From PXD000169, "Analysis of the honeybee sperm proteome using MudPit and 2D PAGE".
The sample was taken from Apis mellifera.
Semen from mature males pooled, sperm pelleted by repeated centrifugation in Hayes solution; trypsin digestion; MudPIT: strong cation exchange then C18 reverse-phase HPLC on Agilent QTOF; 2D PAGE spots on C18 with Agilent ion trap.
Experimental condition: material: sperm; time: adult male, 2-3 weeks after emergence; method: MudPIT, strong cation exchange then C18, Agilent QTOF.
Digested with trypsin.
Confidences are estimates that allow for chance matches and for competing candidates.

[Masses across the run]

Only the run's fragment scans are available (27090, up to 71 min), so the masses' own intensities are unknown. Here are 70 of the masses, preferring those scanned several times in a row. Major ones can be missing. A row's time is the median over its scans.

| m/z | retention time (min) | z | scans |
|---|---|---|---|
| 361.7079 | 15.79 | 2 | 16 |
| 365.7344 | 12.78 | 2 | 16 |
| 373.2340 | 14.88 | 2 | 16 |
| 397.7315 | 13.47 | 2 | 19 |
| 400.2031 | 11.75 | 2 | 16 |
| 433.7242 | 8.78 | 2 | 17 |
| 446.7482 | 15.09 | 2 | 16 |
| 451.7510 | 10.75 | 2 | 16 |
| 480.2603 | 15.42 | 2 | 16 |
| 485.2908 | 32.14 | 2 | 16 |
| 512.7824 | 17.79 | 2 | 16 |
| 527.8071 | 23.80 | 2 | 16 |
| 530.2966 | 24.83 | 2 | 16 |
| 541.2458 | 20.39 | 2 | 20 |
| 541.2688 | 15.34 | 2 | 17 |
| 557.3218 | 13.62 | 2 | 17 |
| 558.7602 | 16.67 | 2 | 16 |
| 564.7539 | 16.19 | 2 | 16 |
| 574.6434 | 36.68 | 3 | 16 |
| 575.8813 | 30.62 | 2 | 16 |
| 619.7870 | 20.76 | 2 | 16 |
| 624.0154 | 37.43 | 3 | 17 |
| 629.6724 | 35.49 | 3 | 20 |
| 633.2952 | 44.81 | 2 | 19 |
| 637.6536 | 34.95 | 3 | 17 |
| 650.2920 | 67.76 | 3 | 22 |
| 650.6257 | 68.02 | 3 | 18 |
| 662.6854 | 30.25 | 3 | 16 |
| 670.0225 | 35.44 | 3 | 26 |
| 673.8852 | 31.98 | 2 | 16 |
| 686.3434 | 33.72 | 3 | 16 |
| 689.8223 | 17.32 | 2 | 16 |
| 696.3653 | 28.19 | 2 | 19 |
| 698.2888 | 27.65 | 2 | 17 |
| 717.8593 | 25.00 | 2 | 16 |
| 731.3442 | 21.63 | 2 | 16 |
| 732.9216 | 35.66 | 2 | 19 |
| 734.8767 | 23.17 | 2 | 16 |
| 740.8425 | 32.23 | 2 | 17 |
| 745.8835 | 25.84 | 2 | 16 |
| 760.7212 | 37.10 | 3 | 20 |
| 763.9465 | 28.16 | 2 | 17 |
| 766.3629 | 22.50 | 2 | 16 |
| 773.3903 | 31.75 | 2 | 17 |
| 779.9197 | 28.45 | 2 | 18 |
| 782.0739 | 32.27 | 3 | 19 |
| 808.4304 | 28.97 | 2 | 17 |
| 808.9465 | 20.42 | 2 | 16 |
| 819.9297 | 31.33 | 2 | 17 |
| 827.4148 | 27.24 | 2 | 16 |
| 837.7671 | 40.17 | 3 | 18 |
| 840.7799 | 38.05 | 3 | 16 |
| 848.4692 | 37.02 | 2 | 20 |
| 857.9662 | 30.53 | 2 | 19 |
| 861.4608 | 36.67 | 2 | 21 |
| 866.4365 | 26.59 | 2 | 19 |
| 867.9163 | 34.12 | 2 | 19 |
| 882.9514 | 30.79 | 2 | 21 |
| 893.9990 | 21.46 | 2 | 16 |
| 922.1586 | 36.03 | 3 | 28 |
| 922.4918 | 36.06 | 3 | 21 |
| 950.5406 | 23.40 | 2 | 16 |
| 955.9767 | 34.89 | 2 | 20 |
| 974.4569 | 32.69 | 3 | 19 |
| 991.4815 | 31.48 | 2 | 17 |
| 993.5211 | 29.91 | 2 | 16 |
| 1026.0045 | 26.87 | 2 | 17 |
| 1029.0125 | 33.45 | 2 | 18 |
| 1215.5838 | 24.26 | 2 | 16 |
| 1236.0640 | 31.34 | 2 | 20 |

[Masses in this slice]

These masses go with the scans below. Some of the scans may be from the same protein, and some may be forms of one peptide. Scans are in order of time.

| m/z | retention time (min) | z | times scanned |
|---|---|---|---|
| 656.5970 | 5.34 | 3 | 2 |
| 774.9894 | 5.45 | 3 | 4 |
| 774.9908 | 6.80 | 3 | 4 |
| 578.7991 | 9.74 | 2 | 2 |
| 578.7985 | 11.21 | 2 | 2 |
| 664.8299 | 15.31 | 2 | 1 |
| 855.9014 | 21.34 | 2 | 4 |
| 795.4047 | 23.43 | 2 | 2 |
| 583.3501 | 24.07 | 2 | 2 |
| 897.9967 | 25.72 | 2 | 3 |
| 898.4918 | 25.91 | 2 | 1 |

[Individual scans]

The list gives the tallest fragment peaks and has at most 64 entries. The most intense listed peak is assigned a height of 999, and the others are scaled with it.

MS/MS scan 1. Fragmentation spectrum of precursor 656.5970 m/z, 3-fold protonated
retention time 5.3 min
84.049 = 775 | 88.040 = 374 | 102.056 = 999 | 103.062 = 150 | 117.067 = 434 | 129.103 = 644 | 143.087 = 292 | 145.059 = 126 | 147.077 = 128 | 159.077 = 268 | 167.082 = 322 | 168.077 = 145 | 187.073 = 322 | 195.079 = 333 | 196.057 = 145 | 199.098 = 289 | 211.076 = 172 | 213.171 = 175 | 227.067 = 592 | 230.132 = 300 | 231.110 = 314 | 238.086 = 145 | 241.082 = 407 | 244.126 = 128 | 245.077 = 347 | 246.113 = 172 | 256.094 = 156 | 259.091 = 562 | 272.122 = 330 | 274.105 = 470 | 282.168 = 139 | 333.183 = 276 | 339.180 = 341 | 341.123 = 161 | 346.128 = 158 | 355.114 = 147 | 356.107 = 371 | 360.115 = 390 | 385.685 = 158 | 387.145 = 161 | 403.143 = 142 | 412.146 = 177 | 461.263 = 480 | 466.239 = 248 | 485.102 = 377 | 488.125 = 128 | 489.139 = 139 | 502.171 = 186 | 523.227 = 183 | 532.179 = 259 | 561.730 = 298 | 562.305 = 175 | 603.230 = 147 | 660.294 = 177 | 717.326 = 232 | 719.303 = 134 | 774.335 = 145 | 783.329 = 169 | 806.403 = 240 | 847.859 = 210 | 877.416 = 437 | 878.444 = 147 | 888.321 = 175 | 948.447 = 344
Labelled peaks:
88.040  imm(D)
102.056  imm(E)
103.062  imm(E)+i
117.067  a2
145.059  b2
246.113  a3
256.094  b3-H2O
272.122  int(AAE)
274.105  b3
333.183  y3
339.180  y6^2
346.128  int(EDT)
387.145  int(EDAA)
403.143  b4
461.263  y4
466.239  y9-NH3^2
489.139  int(EDED)
523.227  y10-H2O^2
532.179  b5
562.305  y5
660.294  y6-NH3
774.335  y14-H2O^2
783.329  y14^2
806.403  y7
847.859  y15^2
877.416  y8
948.447  y9
Proposed sequence: SGEEEEDEDAAEDTKDKA (prob. 99%)
From: MICOS complex subunit MIC13 (100578476, A0A7M7GET0)

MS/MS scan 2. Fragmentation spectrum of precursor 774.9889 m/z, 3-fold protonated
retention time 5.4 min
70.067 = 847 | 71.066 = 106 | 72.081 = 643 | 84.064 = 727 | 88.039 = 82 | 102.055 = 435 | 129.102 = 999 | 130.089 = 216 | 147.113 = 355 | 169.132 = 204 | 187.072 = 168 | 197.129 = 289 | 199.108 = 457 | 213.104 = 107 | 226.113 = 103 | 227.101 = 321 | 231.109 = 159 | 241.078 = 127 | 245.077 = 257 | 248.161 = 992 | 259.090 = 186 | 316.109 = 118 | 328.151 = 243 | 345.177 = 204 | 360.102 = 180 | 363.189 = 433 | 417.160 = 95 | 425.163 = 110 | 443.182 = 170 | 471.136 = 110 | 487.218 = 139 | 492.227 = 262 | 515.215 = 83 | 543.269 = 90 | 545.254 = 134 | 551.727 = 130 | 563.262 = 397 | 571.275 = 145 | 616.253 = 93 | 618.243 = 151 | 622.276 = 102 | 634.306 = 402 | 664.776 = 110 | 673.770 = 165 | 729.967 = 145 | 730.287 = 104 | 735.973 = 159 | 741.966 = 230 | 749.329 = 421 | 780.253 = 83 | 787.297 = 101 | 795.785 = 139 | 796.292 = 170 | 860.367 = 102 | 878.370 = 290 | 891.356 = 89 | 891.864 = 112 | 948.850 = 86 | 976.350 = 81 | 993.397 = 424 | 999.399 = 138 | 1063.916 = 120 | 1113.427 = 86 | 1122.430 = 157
Labelled peaks:
70.067  imm(P)
72.081  imm(V)
88.039  imm(D)
102.055  imm(E)
129.102  y1-H2O
130.089  y1-NH3
147.113  y1
169.132  a2
187.072  int(GE)
197.129  b2
199.108  int(PE-CO)
227.101  int(PE)
241.078  int(EE-H2O)
245.077  int(ED)
248.161  y2
259.090  int(EE)
316.109  int(GEE)
328.151  int(PET)
345.177  y3-H2O
360.102  int(DED)
363.189  y3
417.160  int(AEDT)
443.182  int(PETD)
492.227  y4
545.254  y5-H2O
563.262  y5
571.275  int(PETDK)
634.306  y6
741.966  y20^3
749.329  y7
860.367  y8-H2O
878.370  y8
891.356  y16^2
891.864  y16^2+i
948.850  y17^2
976.350  y9-NH3
993.397  y9
999.399  y18^2
1063.916  y19^2
1122.430  y10
Proposed sequence: VPETDKSGEEEEDEDAAEDTK (prob. 99%)
From: MICOS complex subunit MIC13 (100578476, A0A7M7GET0)

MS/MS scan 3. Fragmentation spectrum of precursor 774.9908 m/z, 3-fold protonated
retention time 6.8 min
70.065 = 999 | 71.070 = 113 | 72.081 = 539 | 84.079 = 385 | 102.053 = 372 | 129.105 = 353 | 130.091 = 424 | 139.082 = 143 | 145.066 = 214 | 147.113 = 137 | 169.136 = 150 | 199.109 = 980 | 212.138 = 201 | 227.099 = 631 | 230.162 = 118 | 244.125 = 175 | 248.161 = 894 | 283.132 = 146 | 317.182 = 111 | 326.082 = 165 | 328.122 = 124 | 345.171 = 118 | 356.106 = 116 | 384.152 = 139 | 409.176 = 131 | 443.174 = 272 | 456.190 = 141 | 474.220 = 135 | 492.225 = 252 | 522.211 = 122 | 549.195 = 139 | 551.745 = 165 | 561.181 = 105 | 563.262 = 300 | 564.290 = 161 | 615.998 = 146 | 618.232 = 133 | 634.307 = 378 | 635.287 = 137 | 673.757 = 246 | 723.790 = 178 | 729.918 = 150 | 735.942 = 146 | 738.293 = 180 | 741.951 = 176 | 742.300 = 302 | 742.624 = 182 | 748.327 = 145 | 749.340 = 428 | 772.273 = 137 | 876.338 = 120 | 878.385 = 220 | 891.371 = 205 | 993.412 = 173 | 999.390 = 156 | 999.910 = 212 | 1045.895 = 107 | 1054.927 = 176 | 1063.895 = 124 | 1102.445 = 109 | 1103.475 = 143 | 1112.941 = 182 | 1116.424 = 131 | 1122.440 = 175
Same precursor as scan 2. Recurring here: that scan's y6, y7, y8, y9, y10, y16^2, y18^2 and y19^2.
Labelled peaks:
70.065  imm(P)
71.070  imm(P)+i
72.081  imm(V)
84.079  imm(K-NH3)
102.053  imm(E)
129.105  y1-H2O
130.091  y1-NH3
147.113  y1
169.136  a2
199.109  int(PE-CO)
227.099  int(PE)
244.125  int(DK)
248.161  y2
345.171  y3-H2O
443.174  int(PETD)
474.220  y4-H2O
492.225  y4
563.262  y5
634.307  y6
749.340  y7
878.385  y8
891.371  y16^2
993.412  y9
999.390  y18^2
1054.927  y19-H2O^2
1063.895  y19^2
1103.475  y20-H2O^2
1122.440  y10
Proposed sequence: VPETDKSGEEEEDEDAAEDTK (prob. 99%)
From: MICOS complex subunit MIC13 (100578476, A0A7M7GET0)

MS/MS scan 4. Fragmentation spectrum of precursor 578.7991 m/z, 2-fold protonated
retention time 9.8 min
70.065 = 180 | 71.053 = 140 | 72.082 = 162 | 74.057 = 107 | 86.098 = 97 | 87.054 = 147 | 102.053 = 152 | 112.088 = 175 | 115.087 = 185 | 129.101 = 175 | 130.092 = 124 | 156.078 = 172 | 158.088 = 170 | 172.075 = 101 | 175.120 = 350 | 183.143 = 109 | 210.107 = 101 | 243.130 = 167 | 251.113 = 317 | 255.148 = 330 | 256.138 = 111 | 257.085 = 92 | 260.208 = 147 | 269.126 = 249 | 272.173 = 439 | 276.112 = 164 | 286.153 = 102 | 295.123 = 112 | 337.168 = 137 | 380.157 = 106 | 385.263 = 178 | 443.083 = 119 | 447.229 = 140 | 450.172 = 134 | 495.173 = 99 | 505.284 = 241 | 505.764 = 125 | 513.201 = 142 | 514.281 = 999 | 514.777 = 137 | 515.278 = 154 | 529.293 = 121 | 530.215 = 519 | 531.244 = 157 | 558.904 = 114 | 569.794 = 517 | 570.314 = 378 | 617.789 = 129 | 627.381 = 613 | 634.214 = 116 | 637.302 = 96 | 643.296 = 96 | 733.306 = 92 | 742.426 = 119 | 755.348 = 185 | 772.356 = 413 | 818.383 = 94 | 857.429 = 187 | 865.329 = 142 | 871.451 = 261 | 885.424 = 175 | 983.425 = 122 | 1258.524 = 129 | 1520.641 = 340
Labelled peaks:
70.065  imm(P)
86.098  imm(L/I)
102.053  a1
112.088  imm(R-NH3)
158.088  y1-NH3
175.120  y1
243.130  int(IE)
255.148  y2-NH3
269.126  b2-NH3
272.173  y2
286.153  b2
385.263  y3
505.284  y8-H2O^2
505.764  y8-NH3^2
513.201  b4-NH3
514.281  y4
515.278  y4+i
530.215  b4
569.794  parent-H2O^2
627.381  y5
643.296  b5
742.426  y6
755.348  b6-NH3
772.356  b6
857.429  a7
871.451  y7
885.424  b7
Proposed sequence: EREDIELPR (prob. 99%)
From: MICOS complex subunit MIC13 (100578476, A0A7M7GET0)

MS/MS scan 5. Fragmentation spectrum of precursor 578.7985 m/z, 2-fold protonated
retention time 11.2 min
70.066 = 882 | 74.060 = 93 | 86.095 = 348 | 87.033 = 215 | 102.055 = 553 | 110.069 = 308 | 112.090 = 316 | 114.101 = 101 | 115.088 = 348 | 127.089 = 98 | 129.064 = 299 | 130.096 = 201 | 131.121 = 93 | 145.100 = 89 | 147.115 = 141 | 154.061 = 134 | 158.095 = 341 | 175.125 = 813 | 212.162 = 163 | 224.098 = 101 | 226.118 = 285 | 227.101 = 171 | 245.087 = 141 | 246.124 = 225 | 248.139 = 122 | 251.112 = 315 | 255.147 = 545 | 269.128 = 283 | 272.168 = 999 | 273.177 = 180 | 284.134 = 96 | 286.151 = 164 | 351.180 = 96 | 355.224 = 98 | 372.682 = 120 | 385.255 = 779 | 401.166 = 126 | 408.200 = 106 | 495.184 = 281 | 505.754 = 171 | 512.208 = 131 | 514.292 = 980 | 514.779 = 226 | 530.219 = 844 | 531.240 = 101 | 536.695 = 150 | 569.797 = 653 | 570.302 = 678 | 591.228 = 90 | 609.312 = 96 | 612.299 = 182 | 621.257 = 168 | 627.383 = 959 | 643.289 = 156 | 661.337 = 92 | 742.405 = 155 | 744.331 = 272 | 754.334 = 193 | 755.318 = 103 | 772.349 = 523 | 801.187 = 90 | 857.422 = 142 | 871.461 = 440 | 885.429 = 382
The same precursor as scan 4. Shared peaks include scan 4's b5, b6, b7, y2, y3, y4, y5 and y7.
Labelled peaks:
70.066  imm(P)
86.095  imm(L/I)
102.055  a1
158.095  y1-NH3
255.147  y2-NH3
269.128  b2-NH3
272.168  y2
286.151  b2
385.255  y3
505.754  y8-NH3^2
512.208  b4-H2O
514.292  y4
530.219  b4
569.797  parent-H2O^2
570.302  parent-NH3^2
627.383  y5
643.289  b5
742.405  y6
754.334  b6-H2O
755.318  b6-NH3
772.349  b6
857.422  a7
871.461  y7
885.429  b7
Proposed sequence: EREDIELPR (prob. 99%)
From: MICOS complex subunit MIC13 (100578476, A0A7M7GET0)

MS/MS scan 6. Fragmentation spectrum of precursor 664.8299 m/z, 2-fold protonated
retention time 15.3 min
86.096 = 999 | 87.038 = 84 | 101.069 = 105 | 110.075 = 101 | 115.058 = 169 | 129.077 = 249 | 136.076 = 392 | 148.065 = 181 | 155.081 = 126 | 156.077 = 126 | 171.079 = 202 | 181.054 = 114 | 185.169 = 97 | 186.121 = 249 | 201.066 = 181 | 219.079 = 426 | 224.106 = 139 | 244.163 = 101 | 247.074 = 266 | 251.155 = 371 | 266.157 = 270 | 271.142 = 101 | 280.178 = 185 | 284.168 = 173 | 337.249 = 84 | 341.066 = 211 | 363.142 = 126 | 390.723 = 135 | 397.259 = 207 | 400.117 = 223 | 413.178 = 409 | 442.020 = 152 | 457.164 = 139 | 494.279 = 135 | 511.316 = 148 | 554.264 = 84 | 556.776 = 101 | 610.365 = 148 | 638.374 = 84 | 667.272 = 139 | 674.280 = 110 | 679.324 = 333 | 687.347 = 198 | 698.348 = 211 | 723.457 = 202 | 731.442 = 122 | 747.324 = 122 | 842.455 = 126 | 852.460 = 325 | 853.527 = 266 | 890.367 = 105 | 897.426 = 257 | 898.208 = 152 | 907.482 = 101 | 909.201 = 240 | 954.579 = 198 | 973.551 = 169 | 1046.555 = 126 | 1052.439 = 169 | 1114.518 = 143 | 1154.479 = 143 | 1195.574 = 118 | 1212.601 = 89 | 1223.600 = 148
Labelled peaks:
86.096  imm(L/I)
219.079  a2
247.074  b2
266.157  y2-H2O
284.168  y2
397.259  y3
494.279  y4-NH3
511.316  y4
610.365  y5
723.457  y6
852.460  y7
1195.574  y10-H2O
Proposed sequence: DMETELVNLHK (prob. 99%)
From: Cilia- and flagella-associated protein 57 (411073, A0A7M7R588)

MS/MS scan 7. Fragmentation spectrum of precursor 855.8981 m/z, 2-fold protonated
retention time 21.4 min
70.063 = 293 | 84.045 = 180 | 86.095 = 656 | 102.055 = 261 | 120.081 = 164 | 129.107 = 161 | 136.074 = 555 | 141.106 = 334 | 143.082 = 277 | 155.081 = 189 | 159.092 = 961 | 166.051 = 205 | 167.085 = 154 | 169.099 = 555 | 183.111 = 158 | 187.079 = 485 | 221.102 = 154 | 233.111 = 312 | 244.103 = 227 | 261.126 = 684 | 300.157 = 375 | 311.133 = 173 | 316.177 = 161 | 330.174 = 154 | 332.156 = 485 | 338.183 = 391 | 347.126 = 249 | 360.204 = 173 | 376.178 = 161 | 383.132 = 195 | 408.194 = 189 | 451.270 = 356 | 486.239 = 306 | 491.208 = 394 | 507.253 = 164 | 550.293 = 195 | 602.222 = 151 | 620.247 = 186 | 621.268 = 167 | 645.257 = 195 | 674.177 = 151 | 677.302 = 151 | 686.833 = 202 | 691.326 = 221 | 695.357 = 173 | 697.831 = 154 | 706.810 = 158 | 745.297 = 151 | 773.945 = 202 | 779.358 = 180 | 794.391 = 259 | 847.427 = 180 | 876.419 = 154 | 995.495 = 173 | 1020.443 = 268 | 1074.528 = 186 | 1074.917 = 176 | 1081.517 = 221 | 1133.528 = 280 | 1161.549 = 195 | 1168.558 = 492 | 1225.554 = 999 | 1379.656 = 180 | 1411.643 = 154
Labelled peaks:
84.045  imm(E-H2O)
86.095  imm(L/I)
102.055  a1
136.074  imm(Y)
159.092  imm(W)
300.157  b3
338.183  y2
451.270  y3
486.239  b4
695.357  y5
697.831  y12-NH3^2
794.391  y6
1081.517  y9
1168.558  y10
1225.554  y11
1411.643  y12
Proposed sequence: EGLWGSSAEVEDLYR (prob. 99%)
From: MICOS complex subunit MIC13 (100578476, A0A7M7GET0)

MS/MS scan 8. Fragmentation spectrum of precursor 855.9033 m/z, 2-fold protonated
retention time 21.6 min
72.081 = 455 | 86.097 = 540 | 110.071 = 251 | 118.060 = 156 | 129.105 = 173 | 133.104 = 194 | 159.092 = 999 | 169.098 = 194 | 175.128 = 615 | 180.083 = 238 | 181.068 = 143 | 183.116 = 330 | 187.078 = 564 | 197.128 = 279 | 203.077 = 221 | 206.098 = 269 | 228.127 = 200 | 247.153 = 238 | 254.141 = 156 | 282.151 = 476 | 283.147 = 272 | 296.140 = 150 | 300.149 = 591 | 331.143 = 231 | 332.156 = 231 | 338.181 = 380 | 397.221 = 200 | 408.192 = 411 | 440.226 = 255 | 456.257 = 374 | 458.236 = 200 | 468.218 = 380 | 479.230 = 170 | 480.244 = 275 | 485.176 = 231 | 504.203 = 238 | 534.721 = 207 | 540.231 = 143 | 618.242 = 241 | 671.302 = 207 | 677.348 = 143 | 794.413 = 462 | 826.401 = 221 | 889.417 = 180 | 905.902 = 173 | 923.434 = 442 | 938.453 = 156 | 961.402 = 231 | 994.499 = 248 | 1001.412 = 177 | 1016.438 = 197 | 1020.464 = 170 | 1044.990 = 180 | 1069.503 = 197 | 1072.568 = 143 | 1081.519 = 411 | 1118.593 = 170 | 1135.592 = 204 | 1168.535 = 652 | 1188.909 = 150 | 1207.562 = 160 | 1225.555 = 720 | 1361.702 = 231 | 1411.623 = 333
Same precursor as scan 7 and at about the same time. Shared peaks include that scan's b3, y2, y9, y10, y11 and y12.
Labelled peaks:
72.081  imm(V)
86.097  imm(L/I)
159.092  imm(W)
187.078  b2
282.151  b3-H2O
300.149  b3
338.181  y2
468.218  b4-H2O
677.348  y5-H2O
794.413  y6
923.434  y7
994.499  y8
1016.438  b10
1081.519  y9
1168.535  y10
1207.562  y11-H2O
1225.555  y11
1411.623  y12
Proposed sequence: EGLWGSSAEVEDLYR (prob. 99%)
From: MICOS complex subunit MIC13 (100578476, A0A7M7GET0)

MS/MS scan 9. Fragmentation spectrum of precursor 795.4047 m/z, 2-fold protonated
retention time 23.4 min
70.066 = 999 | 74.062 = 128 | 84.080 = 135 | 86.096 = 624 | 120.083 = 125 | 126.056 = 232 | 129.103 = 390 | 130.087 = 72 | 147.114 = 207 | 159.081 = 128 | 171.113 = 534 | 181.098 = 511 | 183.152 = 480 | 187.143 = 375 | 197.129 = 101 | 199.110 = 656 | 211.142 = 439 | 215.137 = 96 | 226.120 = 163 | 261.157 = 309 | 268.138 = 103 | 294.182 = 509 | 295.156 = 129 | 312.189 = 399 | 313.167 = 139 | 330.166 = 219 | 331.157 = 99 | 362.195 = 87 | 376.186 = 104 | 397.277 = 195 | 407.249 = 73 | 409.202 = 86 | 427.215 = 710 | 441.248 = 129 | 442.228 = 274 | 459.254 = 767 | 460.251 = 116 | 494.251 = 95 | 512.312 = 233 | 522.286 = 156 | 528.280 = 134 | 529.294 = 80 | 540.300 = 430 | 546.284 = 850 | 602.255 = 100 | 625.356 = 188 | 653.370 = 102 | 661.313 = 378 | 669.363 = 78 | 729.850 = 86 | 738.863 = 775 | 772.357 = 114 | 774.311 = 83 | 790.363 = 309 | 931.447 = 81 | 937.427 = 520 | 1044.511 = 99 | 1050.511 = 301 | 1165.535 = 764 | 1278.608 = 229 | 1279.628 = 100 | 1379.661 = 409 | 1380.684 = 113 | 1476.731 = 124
Labelled peaks:
70.066  imm(P)
74.062  imm(T)
84.080  imm(K-NH3)
86.096  imm(L/I)
120.083  imm(F)
129.103  y1-H2O
130.087  y1-NH3
147.114  y1
171.113  int(PT-CO)
181.098  int(PT-H2O)
183.152  a2
187.143  int(TI-CO)
197.129  int(TI-H2O)
199.110  int(PT)
211.142  b2
215.137  int(TI)
261.157  y2
294.182  b3-H2O
312.189  b3
330.166  int(TID)
362.195  y3
376.186  int(DLF)
427.215  int(PTID)
441.248  y4-H2O
442.228  y4-NH3
459.254  y4
460.251  y4+i
512.312  a5
522.286  b5-H2O
528.280  y5-H2O
540.300  b5
546.284  y5
653.370  b6
661.313  y6
729.850  y13-H2O^2
738.863  y13^2
772.357  y7-H2O
790.363  y7
937.427  y8
1044.511  b9
1050.511  y9
1165.535  y10
1278.608  y11
1279.628  y11+i
1379.661  y12
1380.684  y12+i
1476.731  y13
Proposed sequence: IPTIDLFEDSPTNK (prob. 99%)
From: Peroxiredoxin-5 (LOC552429, A0A7M7RAC3)

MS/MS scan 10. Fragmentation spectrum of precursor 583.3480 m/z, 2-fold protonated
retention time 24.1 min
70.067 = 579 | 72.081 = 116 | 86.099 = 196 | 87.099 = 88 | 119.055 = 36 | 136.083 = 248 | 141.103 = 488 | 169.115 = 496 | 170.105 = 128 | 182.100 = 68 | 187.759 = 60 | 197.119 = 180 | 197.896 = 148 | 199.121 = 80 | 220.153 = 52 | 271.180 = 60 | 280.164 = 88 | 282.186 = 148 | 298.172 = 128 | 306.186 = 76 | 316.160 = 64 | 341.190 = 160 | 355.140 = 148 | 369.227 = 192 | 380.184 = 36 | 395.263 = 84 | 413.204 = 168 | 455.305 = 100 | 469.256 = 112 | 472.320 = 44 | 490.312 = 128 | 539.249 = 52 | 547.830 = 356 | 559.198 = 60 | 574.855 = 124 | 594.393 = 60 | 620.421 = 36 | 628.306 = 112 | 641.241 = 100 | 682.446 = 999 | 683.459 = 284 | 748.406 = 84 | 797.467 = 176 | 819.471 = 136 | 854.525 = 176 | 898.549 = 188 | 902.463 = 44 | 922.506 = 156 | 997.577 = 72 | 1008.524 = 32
Labelled peaks:
70.067  imm(P)
72.081  imm(V)
86.099  imm(L/I)
141.103  a2
271.180  y2-NH3
280.164  int(PVT-H2O)
298.172  int(PVT)
369.227  b4
395.263  int(PLAL)
413.204  int(PVTD)
455.305  y4-NH3
472.320  y4
490.312  y9-H2O^2
547.830  y10^2
574.855  parent-NH3^2
682.446  y6
683.459  y6+i
797.467  y7
898.549  y8
997.577  y9
Proposed sequence: APVTDPLALLR (prob. 99%)
From: Dynein-1, subspecies f (LOC411301, A0A7M7SQH1)

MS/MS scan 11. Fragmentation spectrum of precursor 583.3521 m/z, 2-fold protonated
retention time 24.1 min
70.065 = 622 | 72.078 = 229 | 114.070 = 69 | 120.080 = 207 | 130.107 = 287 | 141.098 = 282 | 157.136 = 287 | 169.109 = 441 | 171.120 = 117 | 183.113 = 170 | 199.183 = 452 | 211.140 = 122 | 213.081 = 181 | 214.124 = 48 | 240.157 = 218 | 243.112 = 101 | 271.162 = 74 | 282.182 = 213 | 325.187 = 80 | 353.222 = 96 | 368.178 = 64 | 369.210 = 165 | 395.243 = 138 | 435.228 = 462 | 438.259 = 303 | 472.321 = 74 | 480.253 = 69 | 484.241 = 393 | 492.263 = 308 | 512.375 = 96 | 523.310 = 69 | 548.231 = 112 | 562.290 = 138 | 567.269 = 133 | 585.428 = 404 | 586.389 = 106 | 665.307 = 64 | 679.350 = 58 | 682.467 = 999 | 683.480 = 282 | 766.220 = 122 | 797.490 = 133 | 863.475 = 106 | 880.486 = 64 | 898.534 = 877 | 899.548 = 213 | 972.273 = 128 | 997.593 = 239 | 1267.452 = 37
Same precursor as scan 10 and at about the same time. Recurring here: scan 10's y4, y8 and y9.
Labelled peaks:
70.065  imm(P)
72.078  imm(V)
141.098  a2
211.140  int(PL)
282.182  int(PLA)
369.210  b4
472.321  y4
484.241  b5
585.428  y5
682.467  y6
683.480  y6+i
797.490  y7
898.534  y8
899.548  y8+i
997.593  y9
Proposed sequence: APVTDPLALLR (prob. 99%)
From: Dynein-1, subspecies f (LOC411301, A0A7M7SQH1)

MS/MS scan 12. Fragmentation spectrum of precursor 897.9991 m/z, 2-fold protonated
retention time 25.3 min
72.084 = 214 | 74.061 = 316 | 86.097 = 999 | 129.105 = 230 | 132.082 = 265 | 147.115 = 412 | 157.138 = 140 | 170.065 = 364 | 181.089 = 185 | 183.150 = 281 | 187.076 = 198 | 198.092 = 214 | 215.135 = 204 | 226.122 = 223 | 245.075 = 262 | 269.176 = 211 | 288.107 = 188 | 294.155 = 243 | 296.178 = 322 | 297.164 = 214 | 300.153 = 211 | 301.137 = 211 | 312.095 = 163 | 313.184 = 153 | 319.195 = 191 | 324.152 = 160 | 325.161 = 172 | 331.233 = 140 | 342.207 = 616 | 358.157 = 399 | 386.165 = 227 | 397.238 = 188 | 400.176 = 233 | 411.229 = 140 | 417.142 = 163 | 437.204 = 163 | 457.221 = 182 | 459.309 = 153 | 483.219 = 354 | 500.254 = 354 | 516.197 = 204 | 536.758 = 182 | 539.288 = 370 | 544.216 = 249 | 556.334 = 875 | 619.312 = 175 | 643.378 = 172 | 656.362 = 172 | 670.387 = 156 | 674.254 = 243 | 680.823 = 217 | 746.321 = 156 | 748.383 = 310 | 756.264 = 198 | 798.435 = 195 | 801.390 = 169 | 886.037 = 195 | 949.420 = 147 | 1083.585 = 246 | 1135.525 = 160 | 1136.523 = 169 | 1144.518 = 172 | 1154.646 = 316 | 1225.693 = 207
Labelled peaks:
72.084  imm(V)
86.097  imm(L/I)
129.105  y1-H2O
147.115  y1
300.153  int(LDA)
313.184  int(QAL)
331.233  y3
342.207  b3
459.309  y4
556.334  y5
670.387  y6
798.435  y7
1154.646  y11
1225.693  y12
Proposed sequence: IDLLDASGLVQNPQALK (prob. 99%)
From: Cilia- and flagella-associated protein 57 (411073, A0A7M7R588)

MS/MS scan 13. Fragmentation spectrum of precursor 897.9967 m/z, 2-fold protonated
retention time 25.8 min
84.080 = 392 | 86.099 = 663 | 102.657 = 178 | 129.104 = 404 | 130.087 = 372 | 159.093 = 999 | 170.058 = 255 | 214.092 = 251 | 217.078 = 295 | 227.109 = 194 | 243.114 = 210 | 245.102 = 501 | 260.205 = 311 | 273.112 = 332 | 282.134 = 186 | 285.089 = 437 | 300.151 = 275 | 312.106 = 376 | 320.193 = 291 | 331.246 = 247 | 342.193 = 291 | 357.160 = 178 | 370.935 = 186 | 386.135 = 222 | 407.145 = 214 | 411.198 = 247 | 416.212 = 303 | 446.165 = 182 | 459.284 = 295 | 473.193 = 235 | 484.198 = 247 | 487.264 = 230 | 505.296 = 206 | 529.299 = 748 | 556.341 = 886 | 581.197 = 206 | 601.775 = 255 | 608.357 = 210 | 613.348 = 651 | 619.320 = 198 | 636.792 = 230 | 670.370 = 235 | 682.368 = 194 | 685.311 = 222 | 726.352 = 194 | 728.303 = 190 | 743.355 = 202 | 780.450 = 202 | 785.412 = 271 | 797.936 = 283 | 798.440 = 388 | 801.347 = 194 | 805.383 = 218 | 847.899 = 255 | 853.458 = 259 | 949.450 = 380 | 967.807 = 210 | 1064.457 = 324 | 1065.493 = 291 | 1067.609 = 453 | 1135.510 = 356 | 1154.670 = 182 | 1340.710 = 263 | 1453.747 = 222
Same precursor as scan 12 and at about the same time. The peaks in common include scan 12's y5, y7 and y11.
Labelled peaks:
84.080  imm(K-NH3)
86.099  imm(L/I)
129.104  y1-H2O
130.087  y1-NH3
260.205  y2
300.151  int(LDA)
331.246  y3
342.193  b3
411.198  int(NPQA)
459.284  y4
556.341  y5
613.348  y12^2
670.370  y6
785.412  b8
798.440  y7
1067.609  y10
1154.670  y11
1340.710  y13
1453.747  y14
Proposed sequence: IDLLDASGLVQNPQALK (prob. 99%)
From: Cilia- and flagella-associated protein 57 (411073, A0A7M7R588)

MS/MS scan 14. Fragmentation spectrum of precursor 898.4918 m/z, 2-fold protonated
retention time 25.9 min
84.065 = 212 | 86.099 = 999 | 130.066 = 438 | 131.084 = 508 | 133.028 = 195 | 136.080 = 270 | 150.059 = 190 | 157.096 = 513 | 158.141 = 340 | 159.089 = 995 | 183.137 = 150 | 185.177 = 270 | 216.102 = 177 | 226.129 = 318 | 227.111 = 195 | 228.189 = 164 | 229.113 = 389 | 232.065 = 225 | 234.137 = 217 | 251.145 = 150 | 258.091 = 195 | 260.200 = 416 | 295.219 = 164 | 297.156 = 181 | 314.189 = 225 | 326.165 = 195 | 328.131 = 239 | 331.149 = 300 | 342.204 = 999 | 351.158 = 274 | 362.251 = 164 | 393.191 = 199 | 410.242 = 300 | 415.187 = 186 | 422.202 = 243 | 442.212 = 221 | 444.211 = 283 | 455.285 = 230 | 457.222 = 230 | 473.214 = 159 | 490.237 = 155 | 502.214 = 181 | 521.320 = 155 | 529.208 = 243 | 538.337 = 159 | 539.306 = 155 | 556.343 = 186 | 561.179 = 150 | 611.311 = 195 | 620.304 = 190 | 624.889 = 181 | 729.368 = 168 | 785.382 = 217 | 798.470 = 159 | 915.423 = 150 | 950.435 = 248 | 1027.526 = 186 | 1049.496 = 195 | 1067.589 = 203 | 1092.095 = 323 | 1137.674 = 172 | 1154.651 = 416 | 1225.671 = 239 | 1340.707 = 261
Labelled peaks:
86.099  imm(L/I)
229.113  b2
260.200  y2
297.156  int(PQA)
342.204  b3
410.242  int(PQAL)
455.285  b4
457.222  int(DLLD)
539.306  y5-NH3
556.343  y5
785.382  b8
798.470  y7
1067.589  y10
1154.651  y11
1225.671  y12
1340.707  y13
Proposed sequence: IDLLDASGLVQNPQALK via the M+1 peak (prob. 65%)
From: Cilia- and flagella-associated protein 57 (411073, A0A7M7R588), if the peptide is right

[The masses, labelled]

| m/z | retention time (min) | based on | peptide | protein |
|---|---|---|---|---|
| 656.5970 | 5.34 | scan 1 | SGEEEEDEDAAEDTKDKA | MICOS complex subunit MIC13 (A0A7M7GET0) |
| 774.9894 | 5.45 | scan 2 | VPETDKSGEEEEDEDAAEDTK | MICOS complex subunit MIC13 (A0A7M7GET0) |
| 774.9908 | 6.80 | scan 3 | VPETDKSGEEEEDEDAAEDTK | MICOS complex subunit MIC13 (A0A7M7GET0) |
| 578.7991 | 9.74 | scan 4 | EREDIELPR | MICOS complex subunit MIC13 (A0A7M7GET0) |
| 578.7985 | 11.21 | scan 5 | EREDIELPR | MICOS complex subunit MIC13 (A0A7M7GET0) |
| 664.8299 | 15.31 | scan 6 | DMETELVNLHK | Cilia- and flagella-associated protein 57 (A0A7M7R588) |
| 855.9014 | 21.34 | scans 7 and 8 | EGLWGSSAEVEDLYR | MICOS complex subunit MIC13 (A0A7M7GET0) |
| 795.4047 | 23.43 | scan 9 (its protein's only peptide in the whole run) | IPTIDLFEDSPTNK | Peroxiredoxin-5 (A0A7M7RAC3) (rests on one peptide) |
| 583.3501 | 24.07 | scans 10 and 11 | APVTDPLALLR | Dynein-1, subspecies f (A0A7M7SQH1) |
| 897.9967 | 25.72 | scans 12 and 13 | IDLLDASGLVQNPQALK | Cilia- and flagella-associated protein 57 (A0A7M7R588) |
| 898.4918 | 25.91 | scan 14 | IDLLDASGLVQNPQALK via the M+1 peak (uncertain) | Cilia- and flagella-associated protein 57 (A0A7M7R588), if the peptide is right |

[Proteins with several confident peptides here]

- Scans 1, 2, 3, 4, 5, 7 and 8: 4 peptides of MICOS complex subunit MIC13 (100578476, A0A7M7GET0). These scans cover residues 110-124, 143-151 and 190-213 of its 213 residues.
- Scans 6, 12 and 13: 2 peptides of Cilia- and flagella-associated protein 57 (411073, A0A7M7R588). These scans cover residues 986-996 and 1038-1054 of its 1214 residues. Scan 14 may belong here too.